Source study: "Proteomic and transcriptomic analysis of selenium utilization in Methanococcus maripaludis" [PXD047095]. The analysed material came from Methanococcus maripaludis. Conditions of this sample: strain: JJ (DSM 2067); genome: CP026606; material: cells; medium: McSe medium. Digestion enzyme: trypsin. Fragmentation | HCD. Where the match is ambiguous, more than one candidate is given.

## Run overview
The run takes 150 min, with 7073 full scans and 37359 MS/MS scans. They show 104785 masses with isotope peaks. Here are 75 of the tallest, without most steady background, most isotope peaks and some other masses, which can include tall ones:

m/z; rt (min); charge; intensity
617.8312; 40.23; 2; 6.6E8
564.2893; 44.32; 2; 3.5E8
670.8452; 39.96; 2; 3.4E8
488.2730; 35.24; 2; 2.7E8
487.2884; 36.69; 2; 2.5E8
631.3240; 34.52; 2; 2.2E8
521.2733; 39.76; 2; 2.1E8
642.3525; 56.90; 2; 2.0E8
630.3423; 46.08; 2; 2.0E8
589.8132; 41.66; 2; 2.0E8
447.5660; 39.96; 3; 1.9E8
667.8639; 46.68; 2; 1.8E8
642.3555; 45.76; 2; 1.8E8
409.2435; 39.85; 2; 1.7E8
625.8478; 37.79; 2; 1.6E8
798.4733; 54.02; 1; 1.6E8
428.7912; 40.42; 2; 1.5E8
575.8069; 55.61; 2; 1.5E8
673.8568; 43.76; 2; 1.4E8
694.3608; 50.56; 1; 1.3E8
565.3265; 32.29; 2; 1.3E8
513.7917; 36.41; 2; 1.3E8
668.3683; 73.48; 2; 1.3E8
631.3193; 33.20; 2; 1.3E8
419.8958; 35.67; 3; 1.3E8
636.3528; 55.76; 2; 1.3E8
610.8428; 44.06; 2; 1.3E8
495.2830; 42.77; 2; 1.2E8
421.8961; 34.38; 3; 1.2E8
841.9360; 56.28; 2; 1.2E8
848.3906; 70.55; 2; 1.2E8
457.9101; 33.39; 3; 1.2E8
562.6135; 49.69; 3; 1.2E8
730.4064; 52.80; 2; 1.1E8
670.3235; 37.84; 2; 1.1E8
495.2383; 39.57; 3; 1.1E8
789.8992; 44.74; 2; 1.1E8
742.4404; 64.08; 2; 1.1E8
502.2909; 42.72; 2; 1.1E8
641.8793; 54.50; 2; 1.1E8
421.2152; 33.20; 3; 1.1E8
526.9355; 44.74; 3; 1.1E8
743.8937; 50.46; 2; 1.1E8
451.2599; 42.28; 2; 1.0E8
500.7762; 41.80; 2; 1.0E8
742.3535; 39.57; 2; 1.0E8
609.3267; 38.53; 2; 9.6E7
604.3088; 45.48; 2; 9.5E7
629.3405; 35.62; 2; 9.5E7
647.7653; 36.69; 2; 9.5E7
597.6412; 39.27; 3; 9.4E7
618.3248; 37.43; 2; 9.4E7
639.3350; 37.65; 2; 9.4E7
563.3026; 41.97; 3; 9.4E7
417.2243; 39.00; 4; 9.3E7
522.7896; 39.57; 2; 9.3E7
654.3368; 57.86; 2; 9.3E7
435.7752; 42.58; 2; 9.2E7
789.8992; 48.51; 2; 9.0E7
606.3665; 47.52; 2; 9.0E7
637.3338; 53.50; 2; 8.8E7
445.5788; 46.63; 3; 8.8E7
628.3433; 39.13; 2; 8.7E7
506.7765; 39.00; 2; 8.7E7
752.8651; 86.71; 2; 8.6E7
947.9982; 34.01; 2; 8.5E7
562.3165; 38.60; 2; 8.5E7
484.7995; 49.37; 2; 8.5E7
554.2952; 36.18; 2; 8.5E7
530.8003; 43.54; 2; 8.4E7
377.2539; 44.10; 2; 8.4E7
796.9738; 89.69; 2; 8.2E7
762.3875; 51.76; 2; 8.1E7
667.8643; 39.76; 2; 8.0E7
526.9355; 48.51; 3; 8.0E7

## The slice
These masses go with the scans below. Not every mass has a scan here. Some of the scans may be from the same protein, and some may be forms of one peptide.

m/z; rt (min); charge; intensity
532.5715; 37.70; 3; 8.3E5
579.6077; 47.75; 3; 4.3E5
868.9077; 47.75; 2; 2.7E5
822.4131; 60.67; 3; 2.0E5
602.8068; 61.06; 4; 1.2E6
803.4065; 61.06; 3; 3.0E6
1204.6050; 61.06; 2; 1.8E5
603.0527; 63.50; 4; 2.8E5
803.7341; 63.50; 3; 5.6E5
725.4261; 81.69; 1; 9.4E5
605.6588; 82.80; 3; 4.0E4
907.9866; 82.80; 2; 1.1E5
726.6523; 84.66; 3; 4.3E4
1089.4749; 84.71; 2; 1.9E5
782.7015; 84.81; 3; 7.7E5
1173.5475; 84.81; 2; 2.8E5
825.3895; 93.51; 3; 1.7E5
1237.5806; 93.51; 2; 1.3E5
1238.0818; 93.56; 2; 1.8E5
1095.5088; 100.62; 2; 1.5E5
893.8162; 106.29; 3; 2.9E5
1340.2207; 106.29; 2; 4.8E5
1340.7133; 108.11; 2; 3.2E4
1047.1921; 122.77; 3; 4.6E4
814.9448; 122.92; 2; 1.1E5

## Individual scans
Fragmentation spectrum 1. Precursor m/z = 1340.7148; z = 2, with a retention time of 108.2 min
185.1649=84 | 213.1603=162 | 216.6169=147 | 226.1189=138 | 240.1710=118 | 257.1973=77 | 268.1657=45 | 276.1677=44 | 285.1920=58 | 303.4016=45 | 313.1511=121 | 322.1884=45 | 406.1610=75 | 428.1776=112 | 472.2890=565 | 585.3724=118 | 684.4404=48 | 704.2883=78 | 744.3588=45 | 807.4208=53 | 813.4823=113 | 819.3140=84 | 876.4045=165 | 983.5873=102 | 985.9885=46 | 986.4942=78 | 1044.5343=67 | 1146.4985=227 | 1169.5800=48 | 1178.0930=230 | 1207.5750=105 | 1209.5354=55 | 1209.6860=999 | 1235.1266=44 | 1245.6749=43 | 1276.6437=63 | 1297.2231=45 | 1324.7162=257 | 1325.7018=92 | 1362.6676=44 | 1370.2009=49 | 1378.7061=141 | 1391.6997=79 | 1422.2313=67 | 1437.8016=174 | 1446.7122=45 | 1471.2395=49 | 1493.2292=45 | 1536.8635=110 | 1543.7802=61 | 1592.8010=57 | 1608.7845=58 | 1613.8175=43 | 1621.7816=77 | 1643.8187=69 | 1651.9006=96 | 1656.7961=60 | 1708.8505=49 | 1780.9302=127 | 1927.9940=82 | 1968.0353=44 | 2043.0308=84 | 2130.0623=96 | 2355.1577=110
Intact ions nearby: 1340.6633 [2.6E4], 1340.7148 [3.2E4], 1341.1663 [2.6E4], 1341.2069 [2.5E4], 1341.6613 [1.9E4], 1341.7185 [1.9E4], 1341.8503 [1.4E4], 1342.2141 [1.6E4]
Ions assigned: 276.17 is y2, 472.29 is y4, 585.37 is y5, 684.44 is y6, 813.48 is y7, 983.59 is y9, 1209.69 is y11, 1324.72 is y12, 1437.80 is y13, 1536.86 is y14, 1651.90 is y15, 1780.93 is y16, 1927.99 is y17, 2043.03 is y18, 2130.06 is y19, 2355.16 is y21, 1178.09 is y21(2+), 213.16 is b2, 1169.58 is y21-NH3(2+), 185.16 is a2, 226.12 is int(PQ), 313.15 is int(PQS), 428.18 is int(PQSN(+0.98)), 704.29 is int(PQSN(+0.98)FE)
Potential peptides:
1) VIIPQSN(+0.98)FEDVIDPEGIEVIPVTR 0.95
Protein: Archaeal Lon protease (HNP85_000895, A0A8T4GZQ2)

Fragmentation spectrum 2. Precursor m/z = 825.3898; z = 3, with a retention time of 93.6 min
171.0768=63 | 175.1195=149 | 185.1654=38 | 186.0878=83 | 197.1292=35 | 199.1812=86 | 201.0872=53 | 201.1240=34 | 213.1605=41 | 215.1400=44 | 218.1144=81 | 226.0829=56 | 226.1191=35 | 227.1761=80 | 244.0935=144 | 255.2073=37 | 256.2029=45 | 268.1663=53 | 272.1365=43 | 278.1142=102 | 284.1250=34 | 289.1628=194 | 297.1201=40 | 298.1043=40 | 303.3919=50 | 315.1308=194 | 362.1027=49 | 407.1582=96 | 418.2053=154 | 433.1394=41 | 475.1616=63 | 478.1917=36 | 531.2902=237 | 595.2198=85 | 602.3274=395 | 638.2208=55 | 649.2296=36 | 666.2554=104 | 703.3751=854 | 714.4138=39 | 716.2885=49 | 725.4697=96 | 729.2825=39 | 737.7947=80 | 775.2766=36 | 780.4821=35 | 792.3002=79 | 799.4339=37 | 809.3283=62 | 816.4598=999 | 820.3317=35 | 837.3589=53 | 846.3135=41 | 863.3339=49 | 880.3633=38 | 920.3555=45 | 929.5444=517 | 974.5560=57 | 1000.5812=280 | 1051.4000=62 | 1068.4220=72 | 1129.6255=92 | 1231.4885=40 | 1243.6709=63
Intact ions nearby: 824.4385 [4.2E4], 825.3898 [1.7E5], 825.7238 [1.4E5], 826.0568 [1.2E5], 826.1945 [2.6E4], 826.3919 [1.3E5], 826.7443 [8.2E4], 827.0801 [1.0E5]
Ions assigned: 175.12 is y1, 289.16 is y2, 418.21 is y3, 531.29 is y4, 602.33 is y5, 703.38 is y6, 816.46 is y7, 929.54 is y8, 1000.58 is y9, 1129.63 is y10, 1243.67 is y11, 186.09 is b2, 315.13 is b3, 475.16 is b4, 638.22 is b5, 809.33 is b6, 880.36 is b7, 1068.42 is b9, 1231.49 is b10, 737.79 is b12(2+), 272.14 is y2-NH3, 799.43 is y7-NH3, 297.12 is b3-H2O, 298.10 is b3-NH3, 792.30 is b6-NH3, 863.33 is b7-NH3, 920.36 is b8-NH3, 1051.40 is b9-NH3, 729.28 is b12-NH3(2+), 197.13 is int(IT-H2O), 199.18 is int(II-CO), 201.09 is int(EA), 215.14 is int(IT), 226.08 is int(NE-H2O), 227.18 is int(II), 244.09 is int(NE), 278.11 is int(YN), 407.16 is int(YNE), 478.19 is int(YNEA)
Potential peptides:
1) ANEC(+57.02)YK(+43.01)AGMYNEAIITALENR 0.90
Protein: Lysine--tRNA ligase (lysS, P0CW66)

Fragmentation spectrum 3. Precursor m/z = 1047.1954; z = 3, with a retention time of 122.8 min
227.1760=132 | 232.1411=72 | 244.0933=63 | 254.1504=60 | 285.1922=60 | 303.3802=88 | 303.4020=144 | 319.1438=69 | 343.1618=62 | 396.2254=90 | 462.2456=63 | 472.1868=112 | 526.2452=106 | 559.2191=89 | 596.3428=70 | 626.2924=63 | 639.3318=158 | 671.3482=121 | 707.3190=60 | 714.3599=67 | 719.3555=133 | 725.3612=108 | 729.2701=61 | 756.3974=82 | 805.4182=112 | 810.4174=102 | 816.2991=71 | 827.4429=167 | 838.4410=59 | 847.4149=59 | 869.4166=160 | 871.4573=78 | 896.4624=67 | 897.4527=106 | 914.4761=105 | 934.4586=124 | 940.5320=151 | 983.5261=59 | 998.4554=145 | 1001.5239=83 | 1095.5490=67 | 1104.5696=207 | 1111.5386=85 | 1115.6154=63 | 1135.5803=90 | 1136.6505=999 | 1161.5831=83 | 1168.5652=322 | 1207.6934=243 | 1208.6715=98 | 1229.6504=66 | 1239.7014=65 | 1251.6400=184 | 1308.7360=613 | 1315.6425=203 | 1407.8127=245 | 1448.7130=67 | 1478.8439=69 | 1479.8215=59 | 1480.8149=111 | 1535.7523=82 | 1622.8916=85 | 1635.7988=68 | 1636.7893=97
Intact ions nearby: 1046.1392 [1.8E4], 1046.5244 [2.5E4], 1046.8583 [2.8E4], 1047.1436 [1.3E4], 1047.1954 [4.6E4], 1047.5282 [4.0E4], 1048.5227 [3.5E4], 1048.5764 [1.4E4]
Ions assigned: 232.14 is y2, 526.25 is y4, 639.33 is y5, 869.42 is y7, 998.46 is y8, 1111.54 is y9, 1168.57 is y10, 1315.64 is y11, 227.18 is b2, 462.25 is y4-CH4SO, 934.46 is y8-CH4SO, 1104.57 is y10-CH4SO, 1251.64 is y11-CH4SO, 805.42 is y15-H2O(2+)
Potential peptides:
1) IIAETGAGQHGVGTSMAGALFGLETEIFM(+15.99)GR as its M+2 isotope 0.85
2) none of these 0.15
Protein: Tryptophan synthase beta chain (trpB, Q6LYI8)

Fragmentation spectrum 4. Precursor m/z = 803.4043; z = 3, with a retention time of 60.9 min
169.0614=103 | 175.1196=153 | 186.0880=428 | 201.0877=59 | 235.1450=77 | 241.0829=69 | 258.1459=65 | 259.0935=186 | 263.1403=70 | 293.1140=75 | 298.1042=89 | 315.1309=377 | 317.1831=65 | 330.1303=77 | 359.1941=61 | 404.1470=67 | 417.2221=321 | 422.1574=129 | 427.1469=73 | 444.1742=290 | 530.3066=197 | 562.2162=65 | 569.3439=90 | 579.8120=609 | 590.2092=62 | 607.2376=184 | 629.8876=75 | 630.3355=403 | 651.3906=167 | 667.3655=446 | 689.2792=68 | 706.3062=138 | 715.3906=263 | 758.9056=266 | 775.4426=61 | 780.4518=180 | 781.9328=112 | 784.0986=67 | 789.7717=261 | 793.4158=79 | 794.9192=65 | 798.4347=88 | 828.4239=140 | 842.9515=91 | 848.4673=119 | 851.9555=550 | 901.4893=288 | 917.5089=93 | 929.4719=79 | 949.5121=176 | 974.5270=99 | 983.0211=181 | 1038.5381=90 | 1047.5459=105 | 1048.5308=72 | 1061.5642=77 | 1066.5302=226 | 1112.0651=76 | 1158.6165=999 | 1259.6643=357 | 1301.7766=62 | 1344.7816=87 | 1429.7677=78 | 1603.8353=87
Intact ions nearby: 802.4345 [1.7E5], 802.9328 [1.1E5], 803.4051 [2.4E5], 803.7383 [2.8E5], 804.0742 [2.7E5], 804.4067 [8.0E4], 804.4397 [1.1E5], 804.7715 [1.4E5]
Ions assigned: 175.12 is y1, 417.22 is y4, 530.31 is y5, 667.37 is y6, 780.45 is y7, 917.51 is y8, 974.53 is y9, 1061.56 is y10, 1158.62 is y11, 579.81 is y11(2+), 1259.66 is y12, 630.34 is y12(2+), 1429.77 is y14, 715.39 is y14(2+), 758.91 is y15(2+), 1603.84 is y16, 851.96 is y17(2+), 901.49 is y18(2+), 983.02 is y19(2+), 1047.55 is y20(2+), 1112.07 is y21(2+), 186.09 is b2, 315.13 is b3, 444.17 is b4, 607.24 is b5, 706.31 is b6, 793.42 is y16-H2O(2+), 842.95 is y17-H2O(2+), 1038.54 is y20-H2O(2+), 169.06 is b2-NH3, 298.10 is b3-NH3, 427.15 is b4-NH3, 590.21 is b5-NH3, 689.28 is b6-NH3, 201.09 is int(AE), 235.15 is int(YV-CO), 241.08 is int(EE-H2O), 258.15 is int(SGI), 259.09 is int(EE), 263.14 is int(YV), 293.11 is int(EY), 330.13 is int(AEE), 359.19 is int(SGIT), 404.15 is int(EEY-H2O), 422.16 is int(EEY)
Potential peptides:
1) NAEEYVVSSGITPSGHIHIGNAR 0.99
Protein: Lysine--tRNA ligase (lysS, P0CW66)

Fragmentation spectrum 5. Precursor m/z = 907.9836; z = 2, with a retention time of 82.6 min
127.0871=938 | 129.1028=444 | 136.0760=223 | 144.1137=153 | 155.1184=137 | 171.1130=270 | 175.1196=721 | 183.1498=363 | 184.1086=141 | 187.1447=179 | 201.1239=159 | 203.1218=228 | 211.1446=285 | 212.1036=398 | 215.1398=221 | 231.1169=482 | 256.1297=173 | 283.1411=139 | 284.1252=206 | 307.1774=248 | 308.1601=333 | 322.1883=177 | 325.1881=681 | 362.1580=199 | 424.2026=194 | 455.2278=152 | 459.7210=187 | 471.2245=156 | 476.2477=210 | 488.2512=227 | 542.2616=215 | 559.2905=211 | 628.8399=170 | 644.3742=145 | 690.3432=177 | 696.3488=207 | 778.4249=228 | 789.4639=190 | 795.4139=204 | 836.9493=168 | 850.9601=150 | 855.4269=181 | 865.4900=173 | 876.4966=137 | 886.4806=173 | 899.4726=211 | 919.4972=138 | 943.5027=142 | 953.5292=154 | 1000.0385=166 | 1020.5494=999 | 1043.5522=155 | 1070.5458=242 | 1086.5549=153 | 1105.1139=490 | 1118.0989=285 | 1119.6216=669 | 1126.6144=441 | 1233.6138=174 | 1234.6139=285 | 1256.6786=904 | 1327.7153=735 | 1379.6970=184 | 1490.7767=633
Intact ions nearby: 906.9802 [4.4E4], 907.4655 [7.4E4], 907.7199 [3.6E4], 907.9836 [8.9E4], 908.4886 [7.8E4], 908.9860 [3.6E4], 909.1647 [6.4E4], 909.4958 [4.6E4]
Ions assigned: 175.12 is y1, 778.42 is y6, 1020.55 is y8, 1119.62 is y9, 1256.68 is y10, 628.84 is y10(2+), 1327.72 is y11, 1490.78 is y12, 850.96 is y14(2+), 212.10 is b2, 325.19 is b3, 488.25 is b4, 559.29 is b5, 696.35 is b6, 795.41 is b7, 307.18 is b3-H2O, 308.16 is b3-NH3, 471.22 is b4-NH3, 542.26 is b5-NH3, 184.11 is a2, 899.47 is precursor-NH3(2+), 183.15 is int(PL-CO), 211.14 is int(PL), 136.08 is imm. Y
Potential peptides:
1) NPLYAHVIENLYNVR 0.99
Protein: Apea-like HEPN domain-containing protein (MMJJ_06910, A0A2L1C9S0)

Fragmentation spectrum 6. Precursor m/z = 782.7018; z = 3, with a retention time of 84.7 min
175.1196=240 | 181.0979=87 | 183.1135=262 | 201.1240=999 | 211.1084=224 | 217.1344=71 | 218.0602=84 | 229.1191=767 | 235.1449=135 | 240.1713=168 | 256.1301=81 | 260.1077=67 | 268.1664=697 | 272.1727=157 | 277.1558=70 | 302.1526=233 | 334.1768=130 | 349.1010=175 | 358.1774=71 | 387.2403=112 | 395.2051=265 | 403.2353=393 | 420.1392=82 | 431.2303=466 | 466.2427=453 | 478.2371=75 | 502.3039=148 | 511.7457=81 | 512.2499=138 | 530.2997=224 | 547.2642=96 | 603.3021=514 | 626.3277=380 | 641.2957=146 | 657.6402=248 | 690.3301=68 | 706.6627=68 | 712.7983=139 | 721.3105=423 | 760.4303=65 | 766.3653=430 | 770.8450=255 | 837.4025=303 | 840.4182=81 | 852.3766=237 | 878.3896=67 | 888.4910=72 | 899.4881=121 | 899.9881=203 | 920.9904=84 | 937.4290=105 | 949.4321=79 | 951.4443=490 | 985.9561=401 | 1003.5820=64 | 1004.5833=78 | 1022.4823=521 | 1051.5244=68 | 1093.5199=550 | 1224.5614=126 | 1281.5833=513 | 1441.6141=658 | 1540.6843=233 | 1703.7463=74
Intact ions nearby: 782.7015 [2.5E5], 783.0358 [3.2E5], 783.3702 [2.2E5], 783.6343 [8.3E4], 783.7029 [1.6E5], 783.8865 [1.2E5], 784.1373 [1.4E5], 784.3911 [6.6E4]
Ions assigned: 175.12 is y1, 395.21 is y3, 466.24 is y4, 603.30 is y5, 302.15 is y5(2+), 766.37 is y6, 837.40 is y7, 951.44 is y8, 1022.48 is y9, 511.75 is y9(2+), 1093.52 is y10, 547.26 is y10(2+), 1224.56 is y11, 1281.58 is y12, 641.30 is y12(2+), 1441.61 is y13, 721.31 is y13(2+), 1540.68 is y14, 770.85 is y14(2+), 1703.75 is y15, 852.38 is y15(2+), 937.43 is y17(2+), 985.96 is y18(2+), 657.64 is y18(3+), 706.66 is y19(3+), 229.12 is b2, 712.80 is y13-NH3(2+), 211.11 is b2-H2O, 358.18 is b3-H2O, 512.25 is b5-H2O, 201.12 is a2, 218.06 is int(C(+57.02)G), 260.11 is int(VC(+57.02)), 268.17 is int(PGL), 277.16 is int(LY), 334.18 is int(GLY), 349.10 is int(C(+57.02)GM), 420.14 is int(C(+57.02)GMA), 431.23 is int(PGLY), 530.30 is int(PGLYV), 690.33 is int(PGLYVC(+57.02))
Potential peptides:
1) EVFPGLYVC(+57.02)GMAANAYHAGYR 0.99
Protein: Thiamine thiazole synthase (thi4, Q6LXJ8)

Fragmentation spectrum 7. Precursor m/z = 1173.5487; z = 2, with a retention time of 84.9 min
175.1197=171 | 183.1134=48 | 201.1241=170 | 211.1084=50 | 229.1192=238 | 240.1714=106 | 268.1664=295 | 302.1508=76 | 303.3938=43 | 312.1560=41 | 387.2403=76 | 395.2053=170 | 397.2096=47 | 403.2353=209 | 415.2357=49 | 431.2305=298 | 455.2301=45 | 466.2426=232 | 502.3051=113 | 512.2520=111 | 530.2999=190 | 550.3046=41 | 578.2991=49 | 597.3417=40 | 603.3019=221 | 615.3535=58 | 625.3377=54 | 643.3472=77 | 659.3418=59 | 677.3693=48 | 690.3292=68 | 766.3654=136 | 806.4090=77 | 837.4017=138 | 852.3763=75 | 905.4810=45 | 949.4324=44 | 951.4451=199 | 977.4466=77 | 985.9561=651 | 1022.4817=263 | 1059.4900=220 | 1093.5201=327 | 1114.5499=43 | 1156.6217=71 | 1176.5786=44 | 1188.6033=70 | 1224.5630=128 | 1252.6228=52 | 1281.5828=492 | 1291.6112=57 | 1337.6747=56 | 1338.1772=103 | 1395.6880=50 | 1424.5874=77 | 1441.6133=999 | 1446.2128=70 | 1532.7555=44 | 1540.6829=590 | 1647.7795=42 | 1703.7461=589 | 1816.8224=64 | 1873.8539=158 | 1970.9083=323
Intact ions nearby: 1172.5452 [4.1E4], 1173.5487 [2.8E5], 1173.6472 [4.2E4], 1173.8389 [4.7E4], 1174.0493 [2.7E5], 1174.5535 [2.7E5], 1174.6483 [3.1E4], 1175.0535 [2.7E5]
Same neutral mass as scan 6, at another charge and at about the same time. Recurring here: scan 6's y10, y11, y12, y13, y14, y15, y15(2+) and y18(2+).
Ions assigned: 175.12 is y1, 395.21 is y3, 466.24 is y4, 603.30 is y5, 766.37 is y6, 837.40 is y7, 951.45 is y8, 1022.48 is y9, 1093.52 is y10, 1224.56 is y11, 1281.58 is y12, 1441.61 is y13, 1540.68 is y14, 1703.75 is y15, 852.38 is y15(2+), 1816.82 is y16, 1873.85 is y17, 1970.91 is y18, 985.96 is y18(2+), 1059.49 is y19(2+), 229.12 is b2, 643.35 is b6, 806.41 is b7, 905.48 is b8, 1424.59 is y13-NH3, 977.45 is y18-NH3(2+), 211.11 is b2-H2O, 455.23 is b4-H2O, 512.25 is b5-H2O, 625.34 is b6-H2O, 201.12 is a2, 615.35 is a6, 268.17 is int(PGL), 302.15 is int(FPG), 415.24 is int(FPGL), 431.23 is int(PGLY), 530.30 is int(PGLYV), 690.33 is int(PGLYVC(+57.02))
Potential peptides:
1) EVFPGLYVC(+57.02)GMAANAYHAGYR 0.99
Protein: Thiamine thiazole synthase (thi4, Q6LXJ8)

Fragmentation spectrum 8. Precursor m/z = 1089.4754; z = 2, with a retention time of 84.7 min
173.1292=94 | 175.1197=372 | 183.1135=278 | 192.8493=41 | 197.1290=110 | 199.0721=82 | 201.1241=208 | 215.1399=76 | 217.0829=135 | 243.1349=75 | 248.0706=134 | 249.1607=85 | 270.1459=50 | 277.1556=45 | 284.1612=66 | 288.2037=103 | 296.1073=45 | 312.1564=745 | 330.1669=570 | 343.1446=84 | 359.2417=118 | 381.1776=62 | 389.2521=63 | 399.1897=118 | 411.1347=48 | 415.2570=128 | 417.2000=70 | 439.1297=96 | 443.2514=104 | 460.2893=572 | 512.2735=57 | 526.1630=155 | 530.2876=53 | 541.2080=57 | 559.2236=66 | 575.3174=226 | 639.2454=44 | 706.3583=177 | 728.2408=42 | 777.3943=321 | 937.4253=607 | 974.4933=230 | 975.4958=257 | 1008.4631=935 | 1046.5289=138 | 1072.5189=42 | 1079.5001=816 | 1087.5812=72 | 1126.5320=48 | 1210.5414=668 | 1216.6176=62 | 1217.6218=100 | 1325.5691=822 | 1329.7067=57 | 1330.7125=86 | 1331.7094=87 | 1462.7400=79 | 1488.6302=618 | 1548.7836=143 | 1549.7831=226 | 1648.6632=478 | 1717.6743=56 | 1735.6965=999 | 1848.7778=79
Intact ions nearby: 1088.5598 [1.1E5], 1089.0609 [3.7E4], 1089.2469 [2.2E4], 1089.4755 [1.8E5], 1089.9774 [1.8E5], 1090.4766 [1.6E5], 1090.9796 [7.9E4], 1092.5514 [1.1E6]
Ions assigned: 175.12 is y1, 288.20 is y2, 359.24 is y3, 460.29 is y4, 575.32 is y5, 706.36 is y6, 777.39 is y7, 937.43 is y8, 1008.46 is y9, 1079.50 is y10, 1210.54 is y11, 1325.57 is y12, 1488.63 is y13, 1648.66 is y14, 1735.70 is y15, 1848.78 is y16, 201.12 is b2, 330.17 is b3, 443.25 is b4, 530.29 is b5, 1717.67 is y15-H2O, 183.11 is b2-H2O, 312.16 is b3-H2O, 512.27 is b5-H2O, 173.13 is a2, 415.26 is a4, 199.07 is int(SE-H2O), 217.08 is int(SE), 243.13 is int(EI), 248.07 is int(SC(+57.02)), 411.13 is int(SC(+57.02)Y), 417.20 is int(SEIS), 439.13 is int(C(+57.02)YD), 526.16 is int(SC(+57.02)YD)
Potential peptides:
1) LSEISC(+57.02)YDMAAC(+57.02)AMDTAIR 0.99
Protein: Phosphoribosylformylglycinamidine synthase subunit PurL (purL, A0A8T4H1L9)
Likely also present: ITDANISMLELPTNSADLTR, 2+, precursor 1088.06. Ions: 215.14 is b2, 389.25 is y3, 974.49 is y9, 1087.58 is y10, 1216.62 is y11, 1329.71 is y12

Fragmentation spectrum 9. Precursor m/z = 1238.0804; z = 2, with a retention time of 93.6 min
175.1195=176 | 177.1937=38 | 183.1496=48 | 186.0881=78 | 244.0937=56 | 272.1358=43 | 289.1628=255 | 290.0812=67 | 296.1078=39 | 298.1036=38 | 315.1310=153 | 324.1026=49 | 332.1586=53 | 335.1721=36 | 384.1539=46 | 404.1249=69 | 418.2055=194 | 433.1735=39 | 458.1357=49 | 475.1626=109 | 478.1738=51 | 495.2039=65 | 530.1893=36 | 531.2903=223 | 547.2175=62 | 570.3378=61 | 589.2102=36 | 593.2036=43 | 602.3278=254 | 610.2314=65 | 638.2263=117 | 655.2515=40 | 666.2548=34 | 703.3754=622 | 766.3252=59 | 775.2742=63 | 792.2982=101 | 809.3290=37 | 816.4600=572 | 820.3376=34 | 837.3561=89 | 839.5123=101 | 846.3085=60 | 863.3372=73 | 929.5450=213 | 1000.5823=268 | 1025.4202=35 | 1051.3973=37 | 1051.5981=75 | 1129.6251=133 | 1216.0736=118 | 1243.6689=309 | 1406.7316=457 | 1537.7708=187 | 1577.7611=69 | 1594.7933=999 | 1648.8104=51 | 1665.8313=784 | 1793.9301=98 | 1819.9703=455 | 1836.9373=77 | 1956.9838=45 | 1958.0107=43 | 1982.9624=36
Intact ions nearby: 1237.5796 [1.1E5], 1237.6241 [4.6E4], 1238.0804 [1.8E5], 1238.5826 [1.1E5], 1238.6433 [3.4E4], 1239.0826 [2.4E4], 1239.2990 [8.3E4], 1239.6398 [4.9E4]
Ions assigned: no assignments
Potential peptides: unidentified

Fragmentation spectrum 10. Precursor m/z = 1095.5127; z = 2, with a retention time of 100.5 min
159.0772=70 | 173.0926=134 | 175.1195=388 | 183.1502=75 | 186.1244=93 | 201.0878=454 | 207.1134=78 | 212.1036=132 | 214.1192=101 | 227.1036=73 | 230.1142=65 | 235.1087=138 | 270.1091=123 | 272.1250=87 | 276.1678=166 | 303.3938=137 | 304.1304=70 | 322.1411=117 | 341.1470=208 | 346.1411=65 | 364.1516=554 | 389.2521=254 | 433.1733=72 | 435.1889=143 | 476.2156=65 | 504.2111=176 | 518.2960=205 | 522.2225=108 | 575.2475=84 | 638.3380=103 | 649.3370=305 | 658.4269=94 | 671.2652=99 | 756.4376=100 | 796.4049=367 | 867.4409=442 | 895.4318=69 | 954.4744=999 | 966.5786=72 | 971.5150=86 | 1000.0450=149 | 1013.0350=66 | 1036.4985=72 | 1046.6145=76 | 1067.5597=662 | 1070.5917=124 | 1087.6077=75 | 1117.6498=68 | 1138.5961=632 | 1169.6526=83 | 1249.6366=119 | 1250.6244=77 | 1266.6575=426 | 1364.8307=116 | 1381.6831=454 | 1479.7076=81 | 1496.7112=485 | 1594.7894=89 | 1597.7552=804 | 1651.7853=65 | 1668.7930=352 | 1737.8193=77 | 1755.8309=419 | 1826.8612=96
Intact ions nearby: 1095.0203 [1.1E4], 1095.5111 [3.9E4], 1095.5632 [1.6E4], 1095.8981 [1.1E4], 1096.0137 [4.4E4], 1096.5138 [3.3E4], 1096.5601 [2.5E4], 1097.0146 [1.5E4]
Ions assigned: 175.12 is y1, 276.17 is y2, 389.25 is y3, 518.30 is y4, 649.34 is y5, 796.40 is y6, 867.44 is y7, 954.47 is y8, 1067.56 is y9, 1138.60 is y10, 1266.66 is y11, 1381.68 is y12, 1496.71 is y13, 1597.76 is y14, 1668.79 is y15, 1755.83 is y16, 1826.86 is y17, 201.09 is b2, 364.15 is b3, 435.19 is b4, 522.22 is b5, 1249.64 is y11-NH3, 1737.82 is y16-H2O, 346.14 is b3-H2O, 504.21 is b5-H2O, 575.25 is b6-H2O, 173.09 is a2, 159.08 is int(AS), 207.11 is int(YA-CO), 212.10 is int(ASA-H2O), 230.11 is int(ASA), 235.11 is int(YA), 304.13 is int(YAS-H2O), 322.14 is int(YAS)
Potential peptides:
1) AEYASATDDQALSAFMELTR 0.99
Protein: Tryptophan synthase beta chain (trpB, Q6LYI8)

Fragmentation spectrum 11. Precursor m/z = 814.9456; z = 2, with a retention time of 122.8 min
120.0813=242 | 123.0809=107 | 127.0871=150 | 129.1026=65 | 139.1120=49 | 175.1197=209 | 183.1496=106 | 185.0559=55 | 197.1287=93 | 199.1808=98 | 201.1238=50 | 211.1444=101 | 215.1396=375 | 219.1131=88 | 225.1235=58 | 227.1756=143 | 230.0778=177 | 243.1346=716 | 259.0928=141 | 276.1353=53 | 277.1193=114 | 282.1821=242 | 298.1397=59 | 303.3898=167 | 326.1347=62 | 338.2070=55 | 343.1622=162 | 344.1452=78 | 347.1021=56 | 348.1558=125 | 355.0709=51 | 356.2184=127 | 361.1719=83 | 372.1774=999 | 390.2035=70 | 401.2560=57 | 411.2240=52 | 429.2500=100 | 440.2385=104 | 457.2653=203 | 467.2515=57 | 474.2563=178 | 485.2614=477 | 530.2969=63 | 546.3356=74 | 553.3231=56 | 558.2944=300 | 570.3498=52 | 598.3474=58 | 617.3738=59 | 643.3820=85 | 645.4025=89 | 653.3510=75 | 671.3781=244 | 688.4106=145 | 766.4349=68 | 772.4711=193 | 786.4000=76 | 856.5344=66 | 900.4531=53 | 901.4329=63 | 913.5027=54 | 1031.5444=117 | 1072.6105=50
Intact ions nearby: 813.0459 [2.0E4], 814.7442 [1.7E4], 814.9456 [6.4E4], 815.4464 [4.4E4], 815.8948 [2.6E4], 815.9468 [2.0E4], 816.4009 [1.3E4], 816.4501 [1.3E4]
Ions assigned: 361.17 is y3, 474.26 is y4, 1031.54 is y9, 243.13 is b2, 372.18 is b3, 485.26 is b4, 598.35 is b5, 343.16 is y3-H2O, 344.15 is y3-NH3, 225.12 is b2-H2O, 467.25 is b4-H2O, 215.14 is a2, 457.27 is a4, 570.35 is a5, 282.18 is int(PLA), 338.21 is int(EII-H2O), 348.16 is int(AFE), 356.22 is int(EII), 390.20 is int(FEL), 429.25 is int(PLAF), 558.29 is int(PLAFE), 671.38 is int(PLAFEL), 120.08 is imm. F
Potential peptides:
1) LEEIIPLAFELNN(+0.98)L 0.45
2) LEEIIPLAFELN(+0.98)NL 0.40
3) none of these 0.15
Protein: Archaeal Lon protease (HNP85_000895, A0A8T4GZQ2)

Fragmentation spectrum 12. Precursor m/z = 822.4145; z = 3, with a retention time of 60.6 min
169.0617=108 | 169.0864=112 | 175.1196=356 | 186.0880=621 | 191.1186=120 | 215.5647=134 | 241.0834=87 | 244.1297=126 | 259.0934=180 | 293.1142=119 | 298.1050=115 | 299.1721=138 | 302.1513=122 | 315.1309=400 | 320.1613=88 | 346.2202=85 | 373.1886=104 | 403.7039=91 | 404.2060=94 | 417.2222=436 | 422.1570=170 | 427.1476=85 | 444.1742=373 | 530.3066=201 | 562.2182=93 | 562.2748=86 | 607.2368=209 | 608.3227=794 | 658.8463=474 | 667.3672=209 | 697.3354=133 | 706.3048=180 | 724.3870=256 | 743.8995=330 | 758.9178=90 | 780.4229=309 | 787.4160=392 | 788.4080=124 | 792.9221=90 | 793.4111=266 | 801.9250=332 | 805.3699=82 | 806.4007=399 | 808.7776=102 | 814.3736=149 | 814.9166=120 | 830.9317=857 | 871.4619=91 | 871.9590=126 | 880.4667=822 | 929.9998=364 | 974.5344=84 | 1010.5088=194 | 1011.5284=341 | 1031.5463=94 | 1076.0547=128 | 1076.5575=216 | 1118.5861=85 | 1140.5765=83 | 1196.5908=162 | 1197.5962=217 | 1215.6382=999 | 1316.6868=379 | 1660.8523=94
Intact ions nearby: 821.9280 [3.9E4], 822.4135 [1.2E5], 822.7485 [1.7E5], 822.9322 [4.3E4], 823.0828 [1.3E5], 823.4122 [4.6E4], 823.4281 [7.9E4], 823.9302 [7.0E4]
Ions assigned: 175.12 is y1, 417.22 is y4, 530.31 is y5, 724.39 is y6, 974.53 is y8, 1031.55 is y9, 1118.59 is y10, 1215.64 is y11, 608.32 is y11(2+), 1316.69 is y12, 658.85 is y12(2+), 743.90 is y14(2+), 787.42 is y15(2+), 1660.85 is y16, 830.93 is y16(2+), 880.47 is y17(2+), 930.00 is y18(2+), 1011.53 is y19(2+), 1076.05 is y20(2+), 1140.58 is y21(2+), 186.09 is b2, 315.13 is b3, 444.17 is b4, 607.24 is b5, 706.30 is b6, 805.37 is b7, 871.46 is y17-H2O(2+), 871.96 is y17-NH3(2+), 169.06 is b2-NH3, 298.11 is b3-NH3, 427.15 is b4-NH3, 241.08 is int(EE-H2O), 259.09 is int(EE), 293.11 is int(EY), 422.16 is int(EEY), 1076.56 is y20(2+) isotope
Potential peptides:
1) NAEEYVVSSGITPSGHIH(+57.02)IGNAR 0.40
2) NAEEYVVSSGITPSGH(+57.02)IHIGNAR 0.35
3) none of these 0.25
Protein: Lysine--tRNA ligase (lysS, P0CW66), if the peptide is right

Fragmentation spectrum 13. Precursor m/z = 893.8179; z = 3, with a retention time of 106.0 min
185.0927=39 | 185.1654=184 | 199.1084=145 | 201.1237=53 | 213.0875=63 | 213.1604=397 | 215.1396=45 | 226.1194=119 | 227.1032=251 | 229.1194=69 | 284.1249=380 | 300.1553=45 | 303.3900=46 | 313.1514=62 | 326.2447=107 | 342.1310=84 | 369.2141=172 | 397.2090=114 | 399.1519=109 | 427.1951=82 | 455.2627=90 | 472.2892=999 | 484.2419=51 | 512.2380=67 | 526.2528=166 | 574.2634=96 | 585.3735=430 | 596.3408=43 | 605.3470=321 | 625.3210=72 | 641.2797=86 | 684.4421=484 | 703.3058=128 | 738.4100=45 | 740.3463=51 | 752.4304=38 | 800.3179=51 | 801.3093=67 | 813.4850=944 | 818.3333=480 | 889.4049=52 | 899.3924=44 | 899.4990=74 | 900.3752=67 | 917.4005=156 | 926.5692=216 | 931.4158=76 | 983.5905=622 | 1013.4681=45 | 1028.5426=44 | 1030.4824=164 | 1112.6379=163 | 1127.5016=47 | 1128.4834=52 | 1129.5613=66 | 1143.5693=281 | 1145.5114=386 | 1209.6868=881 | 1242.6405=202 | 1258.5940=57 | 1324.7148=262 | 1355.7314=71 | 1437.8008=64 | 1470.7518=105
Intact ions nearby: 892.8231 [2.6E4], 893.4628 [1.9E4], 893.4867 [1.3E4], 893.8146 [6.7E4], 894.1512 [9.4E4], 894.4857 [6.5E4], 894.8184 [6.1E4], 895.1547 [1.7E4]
Against scan 1, this peptide measures about 0.98 Da lighter. The peaks in common include scan 1's y4, y5, y6, y7, y9, y11, y12 and y13.
Ions assigned: 472.29 is y4, 585.37 is y5, 684.44 is y6, 813.49 is y7, 926.57 is y8, 983.59 is y9, 1112.64 is y10, 1209.69 is y11, 605.35 is y11(2+), 1324.71 is y12, 1437.80 is y13, 213.16 is b2, 326.24 is b3, 752.43 is b7, 899.50 is b8, 1028.54 is b9, 1143.57 is b10, 1242.64 is b11, 1355.73 is b12, 1470.75 is b13, 455.26 is y4-NH3, 596.34 is y11-H2O(2+), 185.17 is a2, 185.09 is int(DP-CO), 199.11 is int(PE-CO), 201.12 is int(VT), 213.09 is int(DP), 226.12 is int(PQ), 227.10 is int(PE), 229.12 is int(ID), 284.12 is int(PEG), 300.16 is int(EGI), 313.15 is int(PQS), 342.13 is int(DPE), 397.21 is int(PEGI), 399.15 is int(DPEG), 427.20 is int(PQSN), 526.25 is int(PEGIE), 574.26 is int(PQSNF), 625.32 is int(PEGIEV), 703.31 is int(PQSNFE)
Potential peptides:
1) VIIPQSNFEDVIDPEGIEVIPVTR 0.99
Protein: Archaeal Lon protease (HNP85_000895, A0A8T4GZQ2)

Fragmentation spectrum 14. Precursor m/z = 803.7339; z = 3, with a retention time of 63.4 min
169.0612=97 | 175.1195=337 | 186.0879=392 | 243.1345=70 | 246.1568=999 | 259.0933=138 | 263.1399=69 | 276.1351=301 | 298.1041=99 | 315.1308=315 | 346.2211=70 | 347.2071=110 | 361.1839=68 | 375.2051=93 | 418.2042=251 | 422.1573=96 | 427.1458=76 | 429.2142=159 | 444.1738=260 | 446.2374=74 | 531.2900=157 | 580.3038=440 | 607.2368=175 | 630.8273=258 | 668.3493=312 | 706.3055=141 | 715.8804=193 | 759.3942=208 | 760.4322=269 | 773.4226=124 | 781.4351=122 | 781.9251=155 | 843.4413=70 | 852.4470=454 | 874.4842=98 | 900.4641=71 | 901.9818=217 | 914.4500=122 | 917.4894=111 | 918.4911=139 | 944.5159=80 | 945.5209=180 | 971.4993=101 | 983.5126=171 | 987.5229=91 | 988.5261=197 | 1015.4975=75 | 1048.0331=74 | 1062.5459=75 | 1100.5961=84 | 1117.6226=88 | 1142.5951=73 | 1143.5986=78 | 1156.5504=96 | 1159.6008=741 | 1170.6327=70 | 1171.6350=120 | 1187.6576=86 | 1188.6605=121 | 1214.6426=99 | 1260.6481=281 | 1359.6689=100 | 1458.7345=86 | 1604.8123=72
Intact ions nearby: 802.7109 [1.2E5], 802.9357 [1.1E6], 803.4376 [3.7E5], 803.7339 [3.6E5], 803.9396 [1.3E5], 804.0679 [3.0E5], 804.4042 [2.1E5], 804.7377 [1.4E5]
Against scan 4, the neutral mass is about 0.99 Da heavier. Shared peaks include that scan's b2, b3, b4, b5, b6 and y1. Shifted by that mass: scan 4's y4 to 418.20, y5 to 531.29, y6 to 668.35, y7 to 781.44, y8 to 918.49.
Ions assigned: 175.12 is y1, 246.16 is y2, 361.18 is y3, 418.20 is y4, 531.29 is y5, 668.35 is y6, 781.44 is y7, 918.49 is y8, 1062.55 is y10, 1159.60 is y11, 580.30 is y11(2+), 1260.65 is y12, 630.83 is y12(2+), 715.88 is y14(2+), 759.39 is y15(2+), 1604.81 is y16, 852.45 is y17(2+), 901.98 is y18(2+), 983.51 is y19(2+), 1048.03 is y20(2+), 186.09 is b2, 315.13 is b3, 444.17 is b4, 607.24 is b5, 706.31 is b6, 843.44 is y17-H2O(2+), 169.06 is b2-NH3, 298.10 is b3-NH3, 427.15 is b4-NH3, 259.09 is int(EE), 263.14 is int(YV), 422.16 is int(EEY)
Potential peptides:
1) NAEEYVVSSGITPSGHIHIGN(+0.98)AR 0.99
Protein: Lysine--tRNA ligase (lysS, P0CW66)

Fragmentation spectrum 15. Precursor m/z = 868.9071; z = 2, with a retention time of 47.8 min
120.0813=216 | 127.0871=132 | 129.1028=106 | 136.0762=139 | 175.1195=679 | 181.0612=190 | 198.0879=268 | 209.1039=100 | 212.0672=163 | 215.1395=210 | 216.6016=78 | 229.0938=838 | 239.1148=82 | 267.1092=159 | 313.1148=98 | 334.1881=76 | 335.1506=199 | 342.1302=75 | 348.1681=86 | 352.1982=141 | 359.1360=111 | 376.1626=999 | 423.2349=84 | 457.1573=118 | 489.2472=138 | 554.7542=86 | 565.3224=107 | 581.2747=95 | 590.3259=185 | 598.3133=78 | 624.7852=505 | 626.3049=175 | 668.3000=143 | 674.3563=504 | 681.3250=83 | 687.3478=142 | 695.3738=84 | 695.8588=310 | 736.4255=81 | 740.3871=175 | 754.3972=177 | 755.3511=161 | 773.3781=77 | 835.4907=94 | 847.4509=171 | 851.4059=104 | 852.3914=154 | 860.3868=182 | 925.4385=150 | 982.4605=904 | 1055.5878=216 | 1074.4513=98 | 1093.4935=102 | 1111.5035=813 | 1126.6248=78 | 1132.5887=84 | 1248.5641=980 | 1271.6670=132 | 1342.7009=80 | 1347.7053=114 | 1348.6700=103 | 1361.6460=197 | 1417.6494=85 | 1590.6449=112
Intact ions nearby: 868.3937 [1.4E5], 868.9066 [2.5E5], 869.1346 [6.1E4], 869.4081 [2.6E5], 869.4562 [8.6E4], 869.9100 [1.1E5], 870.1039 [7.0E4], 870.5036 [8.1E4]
Ions assigned: 175.12 is y1, 581.27 is y4, 668.30 is y5, 925.44 is y8, 982.46 is y9, 1111.50 is y10, 1248.56 is y11, 624.79 is y11(2+), 1361.65 is y12, 681.33 is y12(2+), 229.09 is b2, 376.16 is b3, 489.25 is b4, 626.30 is b5, 755.35 is b6, 1093.49 is y10-H2O, 212.07 is b2-NH3, 359.14 is b3-NH3, 348.17 is a3, 598.31 is a5, 860.39 is precursor-NH3(2+), 239.11 is int(HE-CO), 267.11 is int(HE), 120.08 is imm. F, 136.08 is imm. Y
Potential peptides:
1) NNFIHEGGSISQYDR 0.99
Protein: Apea-like HEPN domain-containing protein (MMJJ_06910, A0A2L1C9S0)

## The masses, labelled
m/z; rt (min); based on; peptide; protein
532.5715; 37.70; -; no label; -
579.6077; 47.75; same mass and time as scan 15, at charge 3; NNFIHEGGSISQYDR; Apea-like HEPN domain-containing protein (A0A2L1C9S0)
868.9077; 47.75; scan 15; NNFIHEGGSISQYDR; Apea-like HEPN domain-containing protein (A0A2L1C9S0)
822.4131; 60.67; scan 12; NAEEYVVSSGITPSGHIH(+57.02)IGNAR (only a guess); lysS, if the peptide is right
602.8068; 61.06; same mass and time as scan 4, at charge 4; NAEEYVVSSGITPSGHIHIGNAR; lysS
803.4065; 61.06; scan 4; NAEEYVVSSGITPSGHIHIGNAR; lysS
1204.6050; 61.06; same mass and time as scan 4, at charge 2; NAEEYVVSSGITPSGHIHIGNAR; lysS
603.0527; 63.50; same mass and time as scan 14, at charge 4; NAEEYVVSSGITPSGHIHIGN(+0.98)AR; lysS
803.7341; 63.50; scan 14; NAEEYVVSSGITPSGHIHIGN(+0.98)AR; lysS
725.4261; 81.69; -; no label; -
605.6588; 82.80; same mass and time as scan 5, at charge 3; NPLYAHVIENLYNVR; Apea-like HEPN domain-containing protein (A0A2L1C9S0)
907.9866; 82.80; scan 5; NPLYAHVIENLYNVR; Apea-like HEPN domain-containing protein (A0A2L1C9S0)
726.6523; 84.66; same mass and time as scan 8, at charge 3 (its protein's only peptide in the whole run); LSEISC(+57.02)YDMAAC(+57.02)AMDTAIR; purL (rests on one peptide)
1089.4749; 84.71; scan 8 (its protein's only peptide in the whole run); LSEISC(+57.02)YDMAAC(+57.02)AMDTAIR; purL (rests on one peptide)
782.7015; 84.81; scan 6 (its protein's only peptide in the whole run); EVFPGLYVC(+57.02)GMAANAYHAGYR; thi4 (rests on one peptide)
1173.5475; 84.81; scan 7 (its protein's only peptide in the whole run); EVFPGLYVC(+57.02)GMAANAYHAGYR; thi4 (rests on one peptide)
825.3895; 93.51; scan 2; ANEC(+57.02)YK(+43.01)AGMYNEAIITALENR; lysS
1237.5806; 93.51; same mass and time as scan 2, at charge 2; ANEC(+57.02)YK(+43.01)AGMYNEAIITALENR; lysS
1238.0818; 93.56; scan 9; no label; -
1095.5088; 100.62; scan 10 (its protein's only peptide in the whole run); AEYASATDDQALSAFMELTR; trpB (rests on one peptide)
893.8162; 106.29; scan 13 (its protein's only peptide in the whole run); VIIPQSNFEDVIDPEGIEVIPVTR; Archaeal Lon protease (A0A8T4GZQ2) (rests on one peptide)
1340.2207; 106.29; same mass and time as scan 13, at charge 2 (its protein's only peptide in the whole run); VIIPQSNFEDVIDPEGIEVIPVTR; Archaeal Lon protease (A0A8T4GZQ2) (rests on one peptide)
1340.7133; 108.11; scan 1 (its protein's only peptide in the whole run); VIIPQSN(+0.98)FEDVIDPEGIEVIPVTR; Archaeal Lon protease (A0A8T4GZQ2) (rests on one peptide)
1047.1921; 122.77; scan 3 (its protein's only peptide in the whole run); IIAETGAGQHGVGTSMAGALFGLETEIFM(+15.99)GR as its M+2 isotope; trpB (rests on one peptide)
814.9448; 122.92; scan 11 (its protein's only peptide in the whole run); LEEIIPLAFELNN(+0.98)L (site uncertain); Archaeal Lon protease (A0A8T4GZQ2) (rests on one peptide)

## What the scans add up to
- Scans 1, 11 and 13: 2 peptides of Archaeal Lon protease (HNP85_000895, A0A8T4GZQ2). These scans cover residues 655-692 of its 692 residues.
- Scans 2, 4 and 14: 2 peptides of Lysine--tRNA ligase (lysS, P0CW66). These scans cover residues 16-38 and 125-145 of its 533 residues. Scan 12 may belong here too.
- Scans 3 and 10: 2 peptides of Tryptophan synthase beta chain (trpB, Q6LYI8). These scans cover residues 105-135 and 321-340 of its 394 residues.
- Scans 5 and 15: 2 peptides of Apea-like HEPN domain-containing protein (MMJJ_06910, A0A2L1C9S0). These scans cover residues 348-377 of its 441 residues.